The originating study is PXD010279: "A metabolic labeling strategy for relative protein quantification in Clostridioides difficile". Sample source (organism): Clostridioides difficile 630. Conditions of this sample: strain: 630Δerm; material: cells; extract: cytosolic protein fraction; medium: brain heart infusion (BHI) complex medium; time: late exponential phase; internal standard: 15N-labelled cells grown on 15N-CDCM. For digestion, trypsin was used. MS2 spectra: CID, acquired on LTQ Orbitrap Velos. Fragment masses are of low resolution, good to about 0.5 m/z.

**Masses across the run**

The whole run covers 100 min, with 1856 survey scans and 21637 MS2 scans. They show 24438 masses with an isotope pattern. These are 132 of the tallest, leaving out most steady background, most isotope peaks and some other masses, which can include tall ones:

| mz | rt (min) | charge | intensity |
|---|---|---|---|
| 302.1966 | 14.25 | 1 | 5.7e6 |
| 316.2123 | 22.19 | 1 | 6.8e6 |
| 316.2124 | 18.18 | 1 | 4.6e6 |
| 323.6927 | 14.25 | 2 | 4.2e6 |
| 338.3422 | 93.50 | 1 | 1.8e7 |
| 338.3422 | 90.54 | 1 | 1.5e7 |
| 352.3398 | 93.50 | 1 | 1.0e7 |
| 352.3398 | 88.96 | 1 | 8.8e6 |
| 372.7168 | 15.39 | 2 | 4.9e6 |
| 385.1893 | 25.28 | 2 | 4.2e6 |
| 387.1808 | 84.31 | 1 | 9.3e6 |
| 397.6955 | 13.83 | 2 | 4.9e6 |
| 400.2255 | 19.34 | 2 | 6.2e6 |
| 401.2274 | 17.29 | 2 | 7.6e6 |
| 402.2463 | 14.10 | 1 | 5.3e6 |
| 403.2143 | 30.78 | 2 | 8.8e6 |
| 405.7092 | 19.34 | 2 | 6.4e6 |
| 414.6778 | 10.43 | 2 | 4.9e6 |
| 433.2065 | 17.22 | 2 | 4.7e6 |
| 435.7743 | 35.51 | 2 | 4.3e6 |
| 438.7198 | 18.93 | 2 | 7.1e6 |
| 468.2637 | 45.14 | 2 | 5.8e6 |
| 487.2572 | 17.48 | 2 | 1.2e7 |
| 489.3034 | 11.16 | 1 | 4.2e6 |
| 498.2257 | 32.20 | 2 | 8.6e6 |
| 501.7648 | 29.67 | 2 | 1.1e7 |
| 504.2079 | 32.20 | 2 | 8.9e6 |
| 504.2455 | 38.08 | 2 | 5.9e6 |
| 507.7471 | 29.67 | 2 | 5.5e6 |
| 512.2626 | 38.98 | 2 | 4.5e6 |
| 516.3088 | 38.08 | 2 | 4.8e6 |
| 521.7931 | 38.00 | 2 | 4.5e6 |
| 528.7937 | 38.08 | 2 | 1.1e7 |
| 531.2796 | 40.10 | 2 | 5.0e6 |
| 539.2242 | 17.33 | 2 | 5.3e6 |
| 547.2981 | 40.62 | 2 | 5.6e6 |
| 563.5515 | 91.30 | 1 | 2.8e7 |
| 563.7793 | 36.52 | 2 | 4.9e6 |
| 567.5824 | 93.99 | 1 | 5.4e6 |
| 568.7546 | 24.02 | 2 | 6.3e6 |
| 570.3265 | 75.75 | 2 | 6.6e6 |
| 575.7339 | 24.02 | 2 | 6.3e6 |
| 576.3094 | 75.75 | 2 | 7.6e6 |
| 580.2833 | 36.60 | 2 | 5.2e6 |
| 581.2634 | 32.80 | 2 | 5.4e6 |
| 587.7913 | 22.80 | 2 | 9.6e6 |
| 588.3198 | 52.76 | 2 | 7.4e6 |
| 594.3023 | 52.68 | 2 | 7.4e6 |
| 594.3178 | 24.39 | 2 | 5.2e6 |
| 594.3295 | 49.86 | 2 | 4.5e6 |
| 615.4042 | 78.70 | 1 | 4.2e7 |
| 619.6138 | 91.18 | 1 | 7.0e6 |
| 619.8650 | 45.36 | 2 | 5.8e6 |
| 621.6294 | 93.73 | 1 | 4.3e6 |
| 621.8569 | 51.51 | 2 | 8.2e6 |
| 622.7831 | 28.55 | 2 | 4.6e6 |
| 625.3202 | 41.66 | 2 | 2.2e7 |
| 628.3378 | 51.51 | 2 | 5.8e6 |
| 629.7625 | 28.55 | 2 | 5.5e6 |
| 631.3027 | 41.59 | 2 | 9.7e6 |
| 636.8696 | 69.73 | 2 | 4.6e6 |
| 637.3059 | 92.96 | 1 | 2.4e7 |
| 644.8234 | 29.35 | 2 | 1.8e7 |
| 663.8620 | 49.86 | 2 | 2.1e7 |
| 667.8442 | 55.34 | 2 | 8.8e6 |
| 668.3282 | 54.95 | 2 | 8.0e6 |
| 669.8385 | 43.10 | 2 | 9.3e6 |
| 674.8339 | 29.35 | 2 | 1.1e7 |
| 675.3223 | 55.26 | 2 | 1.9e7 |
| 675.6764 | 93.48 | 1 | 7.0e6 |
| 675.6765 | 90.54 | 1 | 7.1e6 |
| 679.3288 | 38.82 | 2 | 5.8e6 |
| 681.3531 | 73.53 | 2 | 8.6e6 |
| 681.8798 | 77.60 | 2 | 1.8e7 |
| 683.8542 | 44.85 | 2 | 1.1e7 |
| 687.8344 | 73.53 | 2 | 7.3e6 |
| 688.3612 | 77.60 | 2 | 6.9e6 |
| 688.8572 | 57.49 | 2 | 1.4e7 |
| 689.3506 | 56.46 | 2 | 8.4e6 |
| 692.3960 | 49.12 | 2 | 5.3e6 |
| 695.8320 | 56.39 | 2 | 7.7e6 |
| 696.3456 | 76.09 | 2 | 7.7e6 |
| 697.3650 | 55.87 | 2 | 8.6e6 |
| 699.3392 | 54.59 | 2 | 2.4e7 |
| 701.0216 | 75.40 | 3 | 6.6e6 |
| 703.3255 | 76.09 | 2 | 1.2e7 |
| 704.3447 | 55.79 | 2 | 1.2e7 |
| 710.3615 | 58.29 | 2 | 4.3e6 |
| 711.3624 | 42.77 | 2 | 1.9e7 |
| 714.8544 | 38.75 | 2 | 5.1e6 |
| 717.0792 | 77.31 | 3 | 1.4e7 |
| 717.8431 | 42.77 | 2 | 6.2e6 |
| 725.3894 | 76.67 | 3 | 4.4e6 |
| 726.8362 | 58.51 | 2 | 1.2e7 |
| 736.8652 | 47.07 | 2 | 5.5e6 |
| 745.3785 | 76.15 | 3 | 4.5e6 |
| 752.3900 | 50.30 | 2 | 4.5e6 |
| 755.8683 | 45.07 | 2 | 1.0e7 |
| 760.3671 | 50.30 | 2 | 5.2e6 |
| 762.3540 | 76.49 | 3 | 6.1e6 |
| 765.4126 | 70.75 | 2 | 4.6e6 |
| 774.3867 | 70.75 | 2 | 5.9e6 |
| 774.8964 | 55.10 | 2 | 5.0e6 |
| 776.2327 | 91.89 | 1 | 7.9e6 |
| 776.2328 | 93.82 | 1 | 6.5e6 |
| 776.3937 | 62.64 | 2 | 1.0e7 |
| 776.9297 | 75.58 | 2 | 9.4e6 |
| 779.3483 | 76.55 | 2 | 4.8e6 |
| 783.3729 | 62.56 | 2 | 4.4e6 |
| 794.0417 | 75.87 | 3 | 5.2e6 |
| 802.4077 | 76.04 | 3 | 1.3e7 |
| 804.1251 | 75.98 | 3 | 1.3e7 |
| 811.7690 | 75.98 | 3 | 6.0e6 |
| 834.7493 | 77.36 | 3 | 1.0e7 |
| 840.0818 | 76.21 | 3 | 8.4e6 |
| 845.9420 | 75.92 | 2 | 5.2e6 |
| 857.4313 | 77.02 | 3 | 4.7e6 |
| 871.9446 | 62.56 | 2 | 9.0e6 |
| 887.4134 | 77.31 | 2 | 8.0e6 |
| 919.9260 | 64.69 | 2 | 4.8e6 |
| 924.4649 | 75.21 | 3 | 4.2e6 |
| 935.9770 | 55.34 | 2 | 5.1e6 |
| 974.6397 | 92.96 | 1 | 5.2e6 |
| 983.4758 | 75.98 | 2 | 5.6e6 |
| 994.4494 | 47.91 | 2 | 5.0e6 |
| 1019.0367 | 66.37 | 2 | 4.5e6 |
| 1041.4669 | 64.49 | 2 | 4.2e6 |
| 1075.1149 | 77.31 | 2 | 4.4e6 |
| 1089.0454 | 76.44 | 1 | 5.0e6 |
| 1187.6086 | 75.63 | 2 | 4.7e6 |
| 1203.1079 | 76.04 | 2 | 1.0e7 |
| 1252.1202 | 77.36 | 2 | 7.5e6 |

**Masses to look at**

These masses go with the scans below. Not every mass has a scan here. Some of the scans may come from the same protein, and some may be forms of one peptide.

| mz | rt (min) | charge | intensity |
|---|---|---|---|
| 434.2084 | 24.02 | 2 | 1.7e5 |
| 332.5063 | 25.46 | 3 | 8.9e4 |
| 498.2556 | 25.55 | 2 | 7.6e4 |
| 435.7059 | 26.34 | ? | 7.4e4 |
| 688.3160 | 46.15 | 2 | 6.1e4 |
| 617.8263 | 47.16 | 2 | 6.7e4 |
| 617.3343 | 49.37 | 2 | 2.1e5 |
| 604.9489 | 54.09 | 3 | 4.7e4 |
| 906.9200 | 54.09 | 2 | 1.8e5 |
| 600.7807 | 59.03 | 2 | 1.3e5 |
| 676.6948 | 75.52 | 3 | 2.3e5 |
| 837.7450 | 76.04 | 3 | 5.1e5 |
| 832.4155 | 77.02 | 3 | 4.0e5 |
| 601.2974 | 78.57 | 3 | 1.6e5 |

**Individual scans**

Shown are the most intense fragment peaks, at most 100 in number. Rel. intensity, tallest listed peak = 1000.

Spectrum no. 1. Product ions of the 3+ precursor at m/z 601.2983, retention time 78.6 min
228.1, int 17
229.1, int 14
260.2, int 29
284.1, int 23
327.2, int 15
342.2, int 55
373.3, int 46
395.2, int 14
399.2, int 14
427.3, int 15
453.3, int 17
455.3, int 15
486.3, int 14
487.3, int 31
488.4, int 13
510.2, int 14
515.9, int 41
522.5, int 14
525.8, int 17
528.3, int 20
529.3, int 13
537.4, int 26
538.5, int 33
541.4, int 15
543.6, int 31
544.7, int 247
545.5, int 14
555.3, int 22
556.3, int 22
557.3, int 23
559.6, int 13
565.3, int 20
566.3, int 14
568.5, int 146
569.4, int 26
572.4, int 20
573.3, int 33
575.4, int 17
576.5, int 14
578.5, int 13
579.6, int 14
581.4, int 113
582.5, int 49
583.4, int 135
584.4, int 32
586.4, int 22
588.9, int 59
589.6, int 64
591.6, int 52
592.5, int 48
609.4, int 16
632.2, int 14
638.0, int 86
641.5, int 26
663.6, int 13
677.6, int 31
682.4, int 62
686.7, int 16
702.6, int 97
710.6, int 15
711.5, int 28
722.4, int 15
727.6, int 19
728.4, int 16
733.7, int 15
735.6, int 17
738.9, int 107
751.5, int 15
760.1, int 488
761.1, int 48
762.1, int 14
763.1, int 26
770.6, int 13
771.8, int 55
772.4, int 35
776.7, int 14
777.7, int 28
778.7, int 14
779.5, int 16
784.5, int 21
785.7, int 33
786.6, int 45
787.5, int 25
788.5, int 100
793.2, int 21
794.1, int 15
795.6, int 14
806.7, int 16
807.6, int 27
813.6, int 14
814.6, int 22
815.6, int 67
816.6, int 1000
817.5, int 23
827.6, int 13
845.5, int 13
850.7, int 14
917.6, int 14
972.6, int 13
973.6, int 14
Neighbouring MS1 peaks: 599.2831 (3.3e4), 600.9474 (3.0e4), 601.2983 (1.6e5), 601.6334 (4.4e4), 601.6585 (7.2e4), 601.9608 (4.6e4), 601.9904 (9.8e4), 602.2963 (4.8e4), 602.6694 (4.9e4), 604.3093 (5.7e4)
Fragment matches: 260.2 (y2), 284.1 (b3), 515.9 (y8^2), 544.7 (y13^3), 581.4 (y9^2), 638.0 (y10^2), 702.6 (y11^2), 760.1 (y12^2), 772.4 (b7), 788.5 (y6), 816.6 (y13^2)
Best hit: GILDEIMNQEHFDIK (0.99)
Source protein: Sulfatase (CD630_02120, Q18CV3)

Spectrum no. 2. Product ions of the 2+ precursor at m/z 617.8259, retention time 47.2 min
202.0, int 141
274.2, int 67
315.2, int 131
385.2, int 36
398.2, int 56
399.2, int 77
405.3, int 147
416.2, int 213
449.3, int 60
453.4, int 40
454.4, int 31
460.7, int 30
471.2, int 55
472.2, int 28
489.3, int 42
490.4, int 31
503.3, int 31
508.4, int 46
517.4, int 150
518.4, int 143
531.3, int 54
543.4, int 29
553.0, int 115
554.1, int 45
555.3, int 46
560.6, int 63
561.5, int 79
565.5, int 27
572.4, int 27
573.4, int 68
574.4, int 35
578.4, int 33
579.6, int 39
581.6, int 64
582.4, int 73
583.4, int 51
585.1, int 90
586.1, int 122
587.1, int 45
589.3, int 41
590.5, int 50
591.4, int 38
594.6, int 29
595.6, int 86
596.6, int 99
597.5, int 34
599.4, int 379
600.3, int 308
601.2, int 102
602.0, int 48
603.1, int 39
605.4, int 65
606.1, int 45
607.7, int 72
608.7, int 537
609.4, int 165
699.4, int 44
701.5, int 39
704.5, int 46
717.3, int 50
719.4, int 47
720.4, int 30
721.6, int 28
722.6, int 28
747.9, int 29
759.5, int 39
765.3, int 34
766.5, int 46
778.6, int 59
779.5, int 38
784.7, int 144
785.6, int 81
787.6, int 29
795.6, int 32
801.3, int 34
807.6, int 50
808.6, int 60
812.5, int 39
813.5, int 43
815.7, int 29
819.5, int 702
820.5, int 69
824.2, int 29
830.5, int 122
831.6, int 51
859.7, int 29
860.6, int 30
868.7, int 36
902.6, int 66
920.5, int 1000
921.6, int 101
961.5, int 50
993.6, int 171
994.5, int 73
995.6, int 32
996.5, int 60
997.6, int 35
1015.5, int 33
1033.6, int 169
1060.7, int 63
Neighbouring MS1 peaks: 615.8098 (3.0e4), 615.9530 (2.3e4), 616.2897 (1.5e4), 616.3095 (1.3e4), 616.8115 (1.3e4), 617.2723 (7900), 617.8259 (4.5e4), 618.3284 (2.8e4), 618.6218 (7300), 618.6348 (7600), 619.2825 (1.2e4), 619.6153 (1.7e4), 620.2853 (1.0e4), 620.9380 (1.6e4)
Fragment matches: 202.0 (b2), 274.2 (y2), 315.2 (b3), 398.2 (b4-H2O), 399.2 (b4-NH3), 405.3 (y3), 416.2 (b4), 517.4 (y9^2), 518.4 (y4), 531.3 (b5), 608.7 (prec-H2O^2), 699.4 (b7-H2O), 704.5 (y6), 717.3 (b7), 812.5 (b8-H2O), 813.5 (b8-NH3), 819.5 (y7), 820.5 (y7 M+1), 830.5 (b8), 831.6 (b8 M+1), 902.6 (y8-H2O), 920.5 (y8), 921.6 (y8 M+1), 961.5 (b9), 1033.6 (y9)
Best hit: SNITN(deam)SVLMVR (0.99)
Source protein: Sulfatase (CD630_02120, Q18CV3)

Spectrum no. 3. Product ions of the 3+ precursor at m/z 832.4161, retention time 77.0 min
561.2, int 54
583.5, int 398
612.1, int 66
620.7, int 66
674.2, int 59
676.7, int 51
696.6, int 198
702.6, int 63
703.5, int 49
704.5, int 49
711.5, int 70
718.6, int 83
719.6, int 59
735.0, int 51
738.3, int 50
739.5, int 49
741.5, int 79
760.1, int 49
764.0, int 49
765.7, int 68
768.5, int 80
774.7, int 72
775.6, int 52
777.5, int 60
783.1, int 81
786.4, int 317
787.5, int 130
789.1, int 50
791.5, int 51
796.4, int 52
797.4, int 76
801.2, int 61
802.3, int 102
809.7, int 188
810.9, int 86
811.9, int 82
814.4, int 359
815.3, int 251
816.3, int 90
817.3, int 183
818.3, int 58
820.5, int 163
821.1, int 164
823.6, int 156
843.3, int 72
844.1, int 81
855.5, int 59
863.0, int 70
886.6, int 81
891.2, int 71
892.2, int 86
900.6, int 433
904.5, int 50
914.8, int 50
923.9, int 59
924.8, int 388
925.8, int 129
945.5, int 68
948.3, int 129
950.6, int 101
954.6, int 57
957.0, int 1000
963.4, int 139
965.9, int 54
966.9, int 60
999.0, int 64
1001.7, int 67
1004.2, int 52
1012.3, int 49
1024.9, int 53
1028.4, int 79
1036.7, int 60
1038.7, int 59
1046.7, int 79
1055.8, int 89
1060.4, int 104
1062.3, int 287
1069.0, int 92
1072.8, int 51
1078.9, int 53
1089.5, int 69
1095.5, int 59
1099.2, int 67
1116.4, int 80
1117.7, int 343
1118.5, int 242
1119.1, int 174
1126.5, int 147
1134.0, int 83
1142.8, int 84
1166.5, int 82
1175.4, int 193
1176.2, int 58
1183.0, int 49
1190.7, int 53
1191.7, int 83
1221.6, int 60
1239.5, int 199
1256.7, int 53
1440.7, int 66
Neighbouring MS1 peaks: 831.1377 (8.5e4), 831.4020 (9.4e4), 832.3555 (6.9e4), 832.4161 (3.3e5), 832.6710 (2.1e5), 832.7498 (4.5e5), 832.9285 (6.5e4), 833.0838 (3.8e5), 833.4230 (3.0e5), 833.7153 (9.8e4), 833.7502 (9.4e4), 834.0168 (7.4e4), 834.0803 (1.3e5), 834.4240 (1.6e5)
Fragment matches: 583.5 (y5), 696.6 (y6), 786.4 (b16^2), 809.7 (y7), 817.3 (b10-NH3), 818.3 (b10-NH3 M+1), 844.1 (b17^2), 900.6 (b18^2), 924.8 (y8), 925.8 (y8 M+1), 957.0 (b19^2), 963.4 (b11), 1055.8 (y9), 1062.3 (b21^2), 1069.0 (y19^2), 1126.5 (b12), 1175.4 (b23^2), 1239.5 (b13), 1256.7 (y11), 1440.7 (b15)
Best hit: GSGSASN(deam)GNTEYISNMDLIPIILK (0.60) or GSGSASNGN(deam)TEYISNMDLIPIILK (0.25) or anything else (0.15)
These differ only in where the modification sits.
Source protein: Sulfatase (CD630_02120, Q18CV3)

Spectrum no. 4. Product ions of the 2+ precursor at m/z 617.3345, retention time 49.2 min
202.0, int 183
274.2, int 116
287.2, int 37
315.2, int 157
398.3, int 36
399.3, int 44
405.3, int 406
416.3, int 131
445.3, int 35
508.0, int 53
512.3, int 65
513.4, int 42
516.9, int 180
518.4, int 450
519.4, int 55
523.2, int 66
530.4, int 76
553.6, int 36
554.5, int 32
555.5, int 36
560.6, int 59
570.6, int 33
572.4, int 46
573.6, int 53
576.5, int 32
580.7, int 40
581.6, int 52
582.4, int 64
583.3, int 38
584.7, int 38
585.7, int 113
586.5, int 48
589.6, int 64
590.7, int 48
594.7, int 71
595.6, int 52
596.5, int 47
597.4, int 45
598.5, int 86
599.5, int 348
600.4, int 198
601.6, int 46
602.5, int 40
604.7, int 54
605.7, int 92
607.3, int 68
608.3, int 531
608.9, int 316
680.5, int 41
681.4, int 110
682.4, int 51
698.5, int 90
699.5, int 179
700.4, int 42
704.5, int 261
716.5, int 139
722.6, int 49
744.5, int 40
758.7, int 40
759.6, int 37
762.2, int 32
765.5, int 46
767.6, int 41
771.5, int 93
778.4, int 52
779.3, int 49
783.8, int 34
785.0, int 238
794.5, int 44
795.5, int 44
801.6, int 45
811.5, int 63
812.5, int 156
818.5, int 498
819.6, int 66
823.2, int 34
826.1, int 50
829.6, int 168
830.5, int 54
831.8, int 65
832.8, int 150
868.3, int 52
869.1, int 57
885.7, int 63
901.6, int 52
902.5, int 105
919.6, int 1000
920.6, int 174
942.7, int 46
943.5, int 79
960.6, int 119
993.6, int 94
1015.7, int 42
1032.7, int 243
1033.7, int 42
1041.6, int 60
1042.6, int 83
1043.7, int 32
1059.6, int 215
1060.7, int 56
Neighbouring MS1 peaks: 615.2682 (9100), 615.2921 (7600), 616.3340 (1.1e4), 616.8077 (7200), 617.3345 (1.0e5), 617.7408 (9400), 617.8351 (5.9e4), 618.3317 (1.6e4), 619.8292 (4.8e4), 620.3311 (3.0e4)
Compared with scan 2, the neutral mass is about 0.98 Da lighter. Shared peaks include that scan's b2, b3, b4, y2, y3, y4, y6 and y9^2.
Fragment matches: 202.0 (b2), 274.2 (y2), 287.2 (a3), 315.2 (b3), 398.3 (b4-H2O), 399.3 (b4-NH3), 405.3 (y3), 416.3 (b4), 512.3 (b5-H2O), 516.9 (y9^2), 518.4 (y4), 519.4 (y4 M+1), 530.4 (b5), 608.3 (prec-H2O^2), 698.5 (b7-H2O), 699.5 (b7-NH3), 700.4 (b7-NH3 M+1), 704.5 (y6), 716.5 (b7), 811.5 (b8-H2O), 812.5 (b8-NH3), 818.5 (y7), 819.6 (y7 M+1), 829.6 (b8), 830.5 (b8 M+1), 901.6 (y8-H2O), 902.5 (y8-NH3), 919.6 (y8), 920.6 (y8 M+1), 943.5 (b9-NH3), 960.6 (b9), 1032.7 (y9), 1033.7 (y9 M+1), 1041.6 (b10-H2O), 1042.6 (b10-NH3), 1043.7 (b10-NH3 M+1), 1059.6 (b10), 1060.7 (b10 M+1)
Best hit: SNITNSVLMVR (0.99)
Source protein: Sulfatase (CD630_02120, Q18CV3)

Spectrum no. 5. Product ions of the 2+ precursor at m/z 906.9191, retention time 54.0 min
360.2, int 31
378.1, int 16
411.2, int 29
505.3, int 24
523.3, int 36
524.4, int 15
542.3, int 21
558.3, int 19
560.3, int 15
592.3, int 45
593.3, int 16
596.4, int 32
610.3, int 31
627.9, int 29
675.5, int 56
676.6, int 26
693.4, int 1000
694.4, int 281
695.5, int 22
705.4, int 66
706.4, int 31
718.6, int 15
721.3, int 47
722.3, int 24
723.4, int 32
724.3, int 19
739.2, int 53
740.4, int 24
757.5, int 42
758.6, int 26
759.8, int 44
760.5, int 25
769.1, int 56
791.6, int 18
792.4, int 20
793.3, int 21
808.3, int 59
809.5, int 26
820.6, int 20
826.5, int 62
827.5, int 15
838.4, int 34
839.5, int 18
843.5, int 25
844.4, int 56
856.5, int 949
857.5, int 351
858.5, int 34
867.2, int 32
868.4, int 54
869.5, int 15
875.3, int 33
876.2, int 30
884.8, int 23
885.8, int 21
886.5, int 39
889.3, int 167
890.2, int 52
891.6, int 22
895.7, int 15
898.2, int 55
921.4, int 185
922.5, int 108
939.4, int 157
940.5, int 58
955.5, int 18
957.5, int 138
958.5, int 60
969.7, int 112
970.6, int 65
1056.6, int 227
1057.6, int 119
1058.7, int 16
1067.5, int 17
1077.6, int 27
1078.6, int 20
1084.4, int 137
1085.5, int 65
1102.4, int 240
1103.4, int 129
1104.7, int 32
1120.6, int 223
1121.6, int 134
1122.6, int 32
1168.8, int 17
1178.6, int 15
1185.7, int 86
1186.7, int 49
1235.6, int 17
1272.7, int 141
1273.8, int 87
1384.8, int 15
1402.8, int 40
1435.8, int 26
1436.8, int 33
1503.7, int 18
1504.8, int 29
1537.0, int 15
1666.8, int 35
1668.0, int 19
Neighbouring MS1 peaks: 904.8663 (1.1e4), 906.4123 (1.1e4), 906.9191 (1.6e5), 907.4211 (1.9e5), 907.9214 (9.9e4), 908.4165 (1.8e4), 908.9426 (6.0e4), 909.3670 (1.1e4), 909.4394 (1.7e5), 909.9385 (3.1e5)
Fragment matches: 360.2 (b3-H2O), 411.2 (y3), 523.3 (b4-H2O), 524.4 (b4-H2O M+1), 596.4 (y5), 610.3 (b5-H2O), 693.4 (y6), 694.4 (y6 M+1), 757.5 (b6), 758.6 (b6 M+1), 769.1 (y13^2), 826.5 (b7-H2O), 827.5 (b7-H2O M+1), 838.4 (y7-H2O), 844.4 (b7), 856.5 (y7), 857.5 (y7 M+1), 939.4 (b8-H2O), 940.5 (b8-H2O M+1), 957.5 (b8), 958.5 (b8 M+1), 969.7 (y8), 970.6 (y8 M+1), 1056.6 (y9), 1057.6 (y9 M+1), 1102.4 (b9-H2O), 1103.4 (b9-H2O M+1), 1120.6 (b9), 1121.6 (b9 M+1), 1185.7 (y10), 1186.7 (y10 M+1), 1272.7 (y11), 1273.8 (y11 M+1), 1402.8 (b12), 1435.8 (y12), 1666.8 (b14), 1668.0 (b14 M+1)
Best hit: EFTYSESIYPGQTYK (0.99)
Source protein: Sulfatase (CD630_02120, Q18CV3)

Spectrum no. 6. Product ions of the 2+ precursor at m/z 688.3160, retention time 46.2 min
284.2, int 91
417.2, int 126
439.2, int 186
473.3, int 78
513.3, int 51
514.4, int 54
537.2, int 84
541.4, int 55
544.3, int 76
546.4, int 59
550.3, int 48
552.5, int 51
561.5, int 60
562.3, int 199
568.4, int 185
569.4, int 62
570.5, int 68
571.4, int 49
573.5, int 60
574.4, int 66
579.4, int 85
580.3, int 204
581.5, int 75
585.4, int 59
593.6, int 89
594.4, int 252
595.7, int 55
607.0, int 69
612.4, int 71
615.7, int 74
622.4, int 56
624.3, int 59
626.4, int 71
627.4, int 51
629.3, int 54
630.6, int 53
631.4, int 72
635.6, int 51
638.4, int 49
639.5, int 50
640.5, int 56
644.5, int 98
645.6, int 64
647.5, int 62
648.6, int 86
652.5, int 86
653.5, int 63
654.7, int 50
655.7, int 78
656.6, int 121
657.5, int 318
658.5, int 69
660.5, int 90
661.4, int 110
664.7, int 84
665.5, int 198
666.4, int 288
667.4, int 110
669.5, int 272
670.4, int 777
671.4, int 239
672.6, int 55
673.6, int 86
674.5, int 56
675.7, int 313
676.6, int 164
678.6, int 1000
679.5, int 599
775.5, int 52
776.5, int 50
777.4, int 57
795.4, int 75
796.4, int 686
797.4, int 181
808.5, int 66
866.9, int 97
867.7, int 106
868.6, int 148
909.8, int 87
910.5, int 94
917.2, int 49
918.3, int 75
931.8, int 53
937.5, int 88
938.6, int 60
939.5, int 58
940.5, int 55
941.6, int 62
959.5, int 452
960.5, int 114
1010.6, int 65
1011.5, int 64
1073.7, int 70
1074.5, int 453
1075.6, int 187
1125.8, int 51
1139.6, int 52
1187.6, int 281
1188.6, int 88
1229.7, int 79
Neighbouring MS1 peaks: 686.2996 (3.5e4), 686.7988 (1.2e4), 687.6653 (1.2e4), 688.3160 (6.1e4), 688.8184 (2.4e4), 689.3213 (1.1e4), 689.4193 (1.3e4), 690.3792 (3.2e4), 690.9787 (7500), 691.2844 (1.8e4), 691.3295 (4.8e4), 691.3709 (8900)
Fragment matches: 284.2 (b3-H2O), 417.2 (b4), 439.2 (y3), 550.3 (y4-H2O), 562.3 (b5-H2O), 568.4 (y4), 569.4 (y4 M+1), 580.3 (b5), 581.5 (b5 M+1), 594.4 (y9^2), 796.4 (y6), 797.4 (y6 M+1), 808.5 (b7), 937.5 (b8), 938.6 (b8 M+1), 941.6 (y7-H2O), 959.5 (y7), 960.5 (y7 M+1), 1074.5 (y8), 1075.6 (y8 M+1), 1187.6 (y9), 1188.6 (y9 M+1), 1229.7 (b10)
Best hit: TSLDYIN(deam)EYEK (0.98)
Source protein: Sulfatase (CD630_02120, Q18CV3)

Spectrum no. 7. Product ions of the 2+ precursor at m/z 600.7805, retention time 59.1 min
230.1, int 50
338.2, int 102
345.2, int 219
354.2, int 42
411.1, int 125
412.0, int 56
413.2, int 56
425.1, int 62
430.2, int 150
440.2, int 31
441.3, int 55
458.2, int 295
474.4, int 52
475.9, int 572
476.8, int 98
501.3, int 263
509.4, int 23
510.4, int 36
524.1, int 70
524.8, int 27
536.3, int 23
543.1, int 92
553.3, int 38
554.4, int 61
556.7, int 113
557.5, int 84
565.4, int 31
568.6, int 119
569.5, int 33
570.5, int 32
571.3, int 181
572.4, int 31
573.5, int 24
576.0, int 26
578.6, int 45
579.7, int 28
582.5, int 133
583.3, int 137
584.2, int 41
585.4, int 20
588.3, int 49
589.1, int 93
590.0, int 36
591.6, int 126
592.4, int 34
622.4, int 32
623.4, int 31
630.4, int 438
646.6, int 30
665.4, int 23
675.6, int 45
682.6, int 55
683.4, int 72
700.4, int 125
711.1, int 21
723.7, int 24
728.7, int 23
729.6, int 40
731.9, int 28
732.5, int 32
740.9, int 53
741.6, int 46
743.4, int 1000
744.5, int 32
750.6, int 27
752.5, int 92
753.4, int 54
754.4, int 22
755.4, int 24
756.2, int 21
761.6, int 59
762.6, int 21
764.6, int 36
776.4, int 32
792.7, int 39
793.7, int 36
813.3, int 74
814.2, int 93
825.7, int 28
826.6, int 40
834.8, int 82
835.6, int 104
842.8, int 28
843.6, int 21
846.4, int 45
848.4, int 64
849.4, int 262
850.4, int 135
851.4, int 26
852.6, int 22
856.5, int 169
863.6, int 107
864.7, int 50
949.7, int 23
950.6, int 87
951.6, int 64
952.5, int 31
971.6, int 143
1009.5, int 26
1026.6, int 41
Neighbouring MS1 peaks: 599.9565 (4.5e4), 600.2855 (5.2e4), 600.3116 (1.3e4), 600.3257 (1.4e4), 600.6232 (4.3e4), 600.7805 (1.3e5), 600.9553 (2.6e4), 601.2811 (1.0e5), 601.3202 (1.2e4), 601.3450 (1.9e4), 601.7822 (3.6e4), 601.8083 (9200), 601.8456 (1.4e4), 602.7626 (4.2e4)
Fragment matches: 230.1 (b2), 338.2 (y2), 345.2 (b3), 430.2 (a4), 440.2 (b4-H2O), 441.3 (b4-NH3), 458.2 (b4), 501.3 (y3), 553.3 (b5-H2O), 554.4 (b5-NH3), 571.3 (b5), 572.4 (b5 M+1), 591.6 (prec-H2O^2), 630.4 (y4), 700.4 (b6), 743.4 (y5), 744.5 (y5 M+1), 846.4 (b7-NH3), 856.5 (y6), 971.6 (y7), 1009.5 (b8-NH3), 1026.6 (b8)
Best hit: DNDILEYYR (0.99)
Source protein: Sulfatase (CD630_02120, Q18CV3)

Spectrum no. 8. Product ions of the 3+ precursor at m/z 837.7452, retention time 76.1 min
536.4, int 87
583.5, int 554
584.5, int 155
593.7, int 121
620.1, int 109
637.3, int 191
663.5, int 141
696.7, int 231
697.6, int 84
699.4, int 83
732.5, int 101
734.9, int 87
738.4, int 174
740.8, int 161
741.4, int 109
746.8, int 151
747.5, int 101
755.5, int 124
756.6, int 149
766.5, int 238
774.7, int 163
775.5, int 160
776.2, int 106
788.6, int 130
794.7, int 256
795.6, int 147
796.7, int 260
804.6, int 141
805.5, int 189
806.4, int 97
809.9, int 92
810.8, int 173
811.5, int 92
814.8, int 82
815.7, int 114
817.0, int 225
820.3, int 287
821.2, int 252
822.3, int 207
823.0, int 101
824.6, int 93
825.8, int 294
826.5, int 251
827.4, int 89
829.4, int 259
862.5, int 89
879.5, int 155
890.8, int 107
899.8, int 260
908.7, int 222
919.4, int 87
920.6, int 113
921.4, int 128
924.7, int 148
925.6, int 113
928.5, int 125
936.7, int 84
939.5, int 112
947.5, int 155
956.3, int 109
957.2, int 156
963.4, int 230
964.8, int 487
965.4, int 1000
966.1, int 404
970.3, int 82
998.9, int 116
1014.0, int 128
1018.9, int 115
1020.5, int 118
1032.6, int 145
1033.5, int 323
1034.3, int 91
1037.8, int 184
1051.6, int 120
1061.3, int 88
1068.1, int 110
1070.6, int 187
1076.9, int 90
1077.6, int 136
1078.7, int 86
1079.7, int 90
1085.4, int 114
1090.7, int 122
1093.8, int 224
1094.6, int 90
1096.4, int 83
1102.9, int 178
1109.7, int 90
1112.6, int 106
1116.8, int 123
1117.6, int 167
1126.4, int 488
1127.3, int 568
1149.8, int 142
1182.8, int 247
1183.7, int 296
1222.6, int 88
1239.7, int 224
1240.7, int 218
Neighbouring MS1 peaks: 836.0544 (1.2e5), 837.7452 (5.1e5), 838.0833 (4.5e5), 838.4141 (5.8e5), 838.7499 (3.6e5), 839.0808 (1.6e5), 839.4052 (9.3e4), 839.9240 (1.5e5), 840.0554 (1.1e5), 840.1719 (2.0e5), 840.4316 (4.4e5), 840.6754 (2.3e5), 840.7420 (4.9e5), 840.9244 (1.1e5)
Fragment matches: 583.5 (y5), 584.5 (y5 M+1), 696.7 (y6), 697.6 (y6 M+1), 924.7 (y8), 963.4 (b11), 965.4 (b19^2), 1033.5 (y18^2), 1126.4 (b12 or b22^2), 1239.7 (b13), 1240.7 (b13 M+1)
Best hit: GSGSASN(deam)GNTEYISNM(ox)DLIPIILK (0.55) or GSGSASNGN(deam)TEYISNM(ox)DLIPIILK (0.20) or GSGSASNGNTEYISN(deam)M(ox)DLIPIILK (0.15)
These differ only in where the modification sits.
Source protein: Sulfatase (CD630_02120, Q18CV3)

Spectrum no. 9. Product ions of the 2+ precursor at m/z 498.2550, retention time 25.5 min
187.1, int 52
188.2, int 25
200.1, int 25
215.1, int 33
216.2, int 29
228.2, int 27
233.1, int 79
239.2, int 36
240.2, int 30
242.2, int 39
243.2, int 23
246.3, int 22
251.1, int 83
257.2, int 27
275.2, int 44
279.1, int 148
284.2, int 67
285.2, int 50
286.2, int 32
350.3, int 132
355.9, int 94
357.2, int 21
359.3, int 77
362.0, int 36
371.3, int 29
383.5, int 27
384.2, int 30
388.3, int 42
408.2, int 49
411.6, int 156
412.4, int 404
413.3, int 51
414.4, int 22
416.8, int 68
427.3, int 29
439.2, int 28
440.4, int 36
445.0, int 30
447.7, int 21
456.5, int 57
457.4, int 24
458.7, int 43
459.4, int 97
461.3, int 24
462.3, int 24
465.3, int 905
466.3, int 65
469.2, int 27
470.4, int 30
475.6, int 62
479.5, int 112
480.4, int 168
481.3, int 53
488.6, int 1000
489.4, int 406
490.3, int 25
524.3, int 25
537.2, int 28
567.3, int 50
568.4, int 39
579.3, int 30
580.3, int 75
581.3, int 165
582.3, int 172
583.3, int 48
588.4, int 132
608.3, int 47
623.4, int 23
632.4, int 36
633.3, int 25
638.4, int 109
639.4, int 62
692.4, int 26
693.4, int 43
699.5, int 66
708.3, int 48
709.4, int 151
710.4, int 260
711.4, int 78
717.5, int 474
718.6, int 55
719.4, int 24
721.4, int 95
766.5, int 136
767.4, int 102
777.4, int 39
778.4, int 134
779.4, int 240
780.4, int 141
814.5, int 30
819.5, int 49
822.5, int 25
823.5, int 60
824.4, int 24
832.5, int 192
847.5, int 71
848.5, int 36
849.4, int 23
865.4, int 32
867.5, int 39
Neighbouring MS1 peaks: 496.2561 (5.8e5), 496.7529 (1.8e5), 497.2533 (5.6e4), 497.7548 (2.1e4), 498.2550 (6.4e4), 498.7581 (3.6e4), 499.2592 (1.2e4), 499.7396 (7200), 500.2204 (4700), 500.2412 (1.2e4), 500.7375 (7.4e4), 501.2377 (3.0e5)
Fragment matches: 251.1 (a2), 257.2 (y2-H2O), 275.2 (y2), 279.1 (b2), 350.3 (y6-H2O^2), 371.3 (y3-NH3), 388.3 (y3), 408.2 (b3), 459.4 (y4), 537.2 (b4), 588.4 (y5), 608.3 (b5), 699.5 (y6-H2O), 717.5 (y6), 718.6 (y6 M+1), 721.4 (b6), 814.5 (y7-H2O), 832.5 (y7)
Best hit: YDEEAIKK (0.99)
Source protein: Sulfatase (CD630_02120, Q18CV3)

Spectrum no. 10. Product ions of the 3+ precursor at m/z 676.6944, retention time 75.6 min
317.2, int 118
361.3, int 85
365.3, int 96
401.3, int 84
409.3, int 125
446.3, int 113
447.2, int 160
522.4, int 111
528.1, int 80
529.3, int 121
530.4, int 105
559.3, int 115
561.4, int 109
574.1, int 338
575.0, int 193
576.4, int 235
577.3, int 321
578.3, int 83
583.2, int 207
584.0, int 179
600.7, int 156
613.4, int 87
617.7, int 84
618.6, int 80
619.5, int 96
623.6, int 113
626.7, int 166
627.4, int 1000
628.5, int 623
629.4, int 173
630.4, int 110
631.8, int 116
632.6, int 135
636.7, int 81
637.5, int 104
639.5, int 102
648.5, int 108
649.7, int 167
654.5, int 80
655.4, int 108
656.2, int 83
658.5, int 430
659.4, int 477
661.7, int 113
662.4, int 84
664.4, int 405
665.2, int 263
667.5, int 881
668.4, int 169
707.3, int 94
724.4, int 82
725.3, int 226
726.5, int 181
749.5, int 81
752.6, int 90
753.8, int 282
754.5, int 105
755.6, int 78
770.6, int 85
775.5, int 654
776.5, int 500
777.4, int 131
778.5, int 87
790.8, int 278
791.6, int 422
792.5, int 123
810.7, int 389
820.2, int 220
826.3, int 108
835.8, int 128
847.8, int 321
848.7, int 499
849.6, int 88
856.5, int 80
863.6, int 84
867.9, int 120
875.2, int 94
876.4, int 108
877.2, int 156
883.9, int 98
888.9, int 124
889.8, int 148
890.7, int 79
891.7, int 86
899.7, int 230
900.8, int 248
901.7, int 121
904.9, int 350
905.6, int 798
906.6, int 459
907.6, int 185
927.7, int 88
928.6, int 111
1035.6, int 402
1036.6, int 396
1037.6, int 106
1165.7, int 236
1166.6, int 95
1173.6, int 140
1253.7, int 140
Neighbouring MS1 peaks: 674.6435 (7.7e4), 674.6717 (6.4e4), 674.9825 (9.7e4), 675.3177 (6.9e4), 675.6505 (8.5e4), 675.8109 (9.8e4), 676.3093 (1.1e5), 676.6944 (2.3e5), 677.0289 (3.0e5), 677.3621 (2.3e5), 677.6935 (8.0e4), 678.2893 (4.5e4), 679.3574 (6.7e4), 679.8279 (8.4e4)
Fragment matches: 409.3 (y3), 522.4 (y4), 654.5 (b6-NH3), 749.5 (y6), 753.8 (b13^2), 810.7 (b14^2), 820.2 (y14^2), 863.6 (y7), 876.4 (y15^2), 1165.7 (b10), 1166.6 (b10 M+1)
Best hit: YIIPIATTEYNQVIDFK (0.75) or anything else (0.25)
Source protein: Sulfatase (CD630_02120, Q18CV3), if the peptide is right

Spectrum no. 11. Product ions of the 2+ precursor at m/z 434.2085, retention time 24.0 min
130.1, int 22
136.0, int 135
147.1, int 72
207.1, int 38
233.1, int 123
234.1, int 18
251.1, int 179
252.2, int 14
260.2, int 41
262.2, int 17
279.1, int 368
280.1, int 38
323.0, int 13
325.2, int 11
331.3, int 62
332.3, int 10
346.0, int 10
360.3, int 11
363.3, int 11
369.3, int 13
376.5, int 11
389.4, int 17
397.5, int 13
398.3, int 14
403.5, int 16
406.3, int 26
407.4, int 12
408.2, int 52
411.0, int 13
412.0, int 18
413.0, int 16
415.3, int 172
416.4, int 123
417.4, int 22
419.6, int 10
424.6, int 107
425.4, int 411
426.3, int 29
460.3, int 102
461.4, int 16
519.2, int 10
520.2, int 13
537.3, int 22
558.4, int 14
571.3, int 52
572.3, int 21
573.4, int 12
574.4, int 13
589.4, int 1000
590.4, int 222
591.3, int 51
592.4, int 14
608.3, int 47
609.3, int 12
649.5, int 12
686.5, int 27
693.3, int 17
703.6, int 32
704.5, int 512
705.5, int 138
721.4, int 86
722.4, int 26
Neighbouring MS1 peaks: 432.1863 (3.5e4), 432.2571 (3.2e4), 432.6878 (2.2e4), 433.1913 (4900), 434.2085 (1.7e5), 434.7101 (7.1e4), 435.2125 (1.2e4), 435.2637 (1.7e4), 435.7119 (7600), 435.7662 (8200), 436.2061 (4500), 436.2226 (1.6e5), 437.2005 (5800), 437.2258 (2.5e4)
Against scan 9, the neutral mass is about 128.09 Da lighter. Recurring here: scan 9's b2, b3, b4, b5 and b6. Shifted by that mass: scan 9's y2 to 147.1 (y1 here), y3 to 260.2 (y2 here), y4 to 331.3 (y3 here), y5 to 460.3 (y4 here), y6 to 589.4 (y5 here).
Fragment matches: 130.1 (y1-NH3), 147.1 (y1), 251.1 (a2), 260.2 (y2), 279.1 (b2), 331.3 (y3), 408.2 (b3), 425.4 (prec-H2O^2), 460.3 (y4), 461.4 (y4 M+1), 537.3 (b4), 571.3 (y5-H2O), 589.4 (y5), 590.4 (y5 M+1), 608.3 (b5), 609.3 (b5 M+1), 686.5 (y6-H2O), 704.5 (y6), 705.5 (y6 M+1), 721.4 (b6), 722.4 (b6 M+1)
Best hit: YDEEAIK (0.95)
Source protein: Sulfatase (CD630_02120, Q18CV3)

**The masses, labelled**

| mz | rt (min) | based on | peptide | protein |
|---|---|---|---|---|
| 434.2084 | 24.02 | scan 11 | YDEEAIK | Sulfatase (Q18CV3) |
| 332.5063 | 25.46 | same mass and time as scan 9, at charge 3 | YDEEAIKK | Sulfatase (Q18CV3) |
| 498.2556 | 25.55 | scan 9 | YDEEAIKK | Sulfatase (Q18CV3) |
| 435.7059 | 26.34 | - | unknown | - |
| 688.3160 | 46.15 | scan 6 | TSLDYIN(deam)EYEK | Sulfatase (Q18CV3) |
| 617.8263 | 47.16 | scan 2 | SNITN(deam)SVLMVR | Sulfatase (Q18CV3) |
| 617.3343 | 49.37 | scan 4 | SNITNSVLMVR | Sulfatase (Q18CV3) |
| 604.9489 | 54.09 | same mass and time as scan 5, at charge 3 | EFTYSESIYPGQTYK | Sulfatase (Q18CV3) |
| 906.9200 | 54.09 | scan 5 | EFTYSESIYPGQTYK | Sulfatase (Q18CV3) |
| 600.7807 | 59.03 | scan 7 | DNDILEYYR | Sulfatase (Q18CV3) |
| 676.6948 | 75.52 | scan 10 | YIIPIATTEYNQVIDFK (uncertain) | Sulfatase (Q18CV3), if the peptide is right |
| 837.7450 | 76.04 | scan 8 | GSGSASN(deam)GNTEYISNM(ox)DLIPIILK (site uncertain) | Sulfatase (Q18CV3) |
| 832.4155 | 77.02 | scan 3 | GSGSASN(deam)GNTEYISNMDLIPIILK (site uncertain) | Sulfatase (Q18CV3) |
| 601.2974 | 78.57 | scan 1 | GILDEIMNQEHFDIK | Sulfatase (Q18CV3) |

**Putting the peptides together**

- Scans 1, 2, 3, 4, 5, 6, 7, 8, 9 and 11: 8 peptides of Sulfatase (CD630_02120, Q18CV3). These scans cover residues 2-27, 492-499, 549-583, 608-622 and 666-674 of its 687 residues. Scan 10 may belong here too.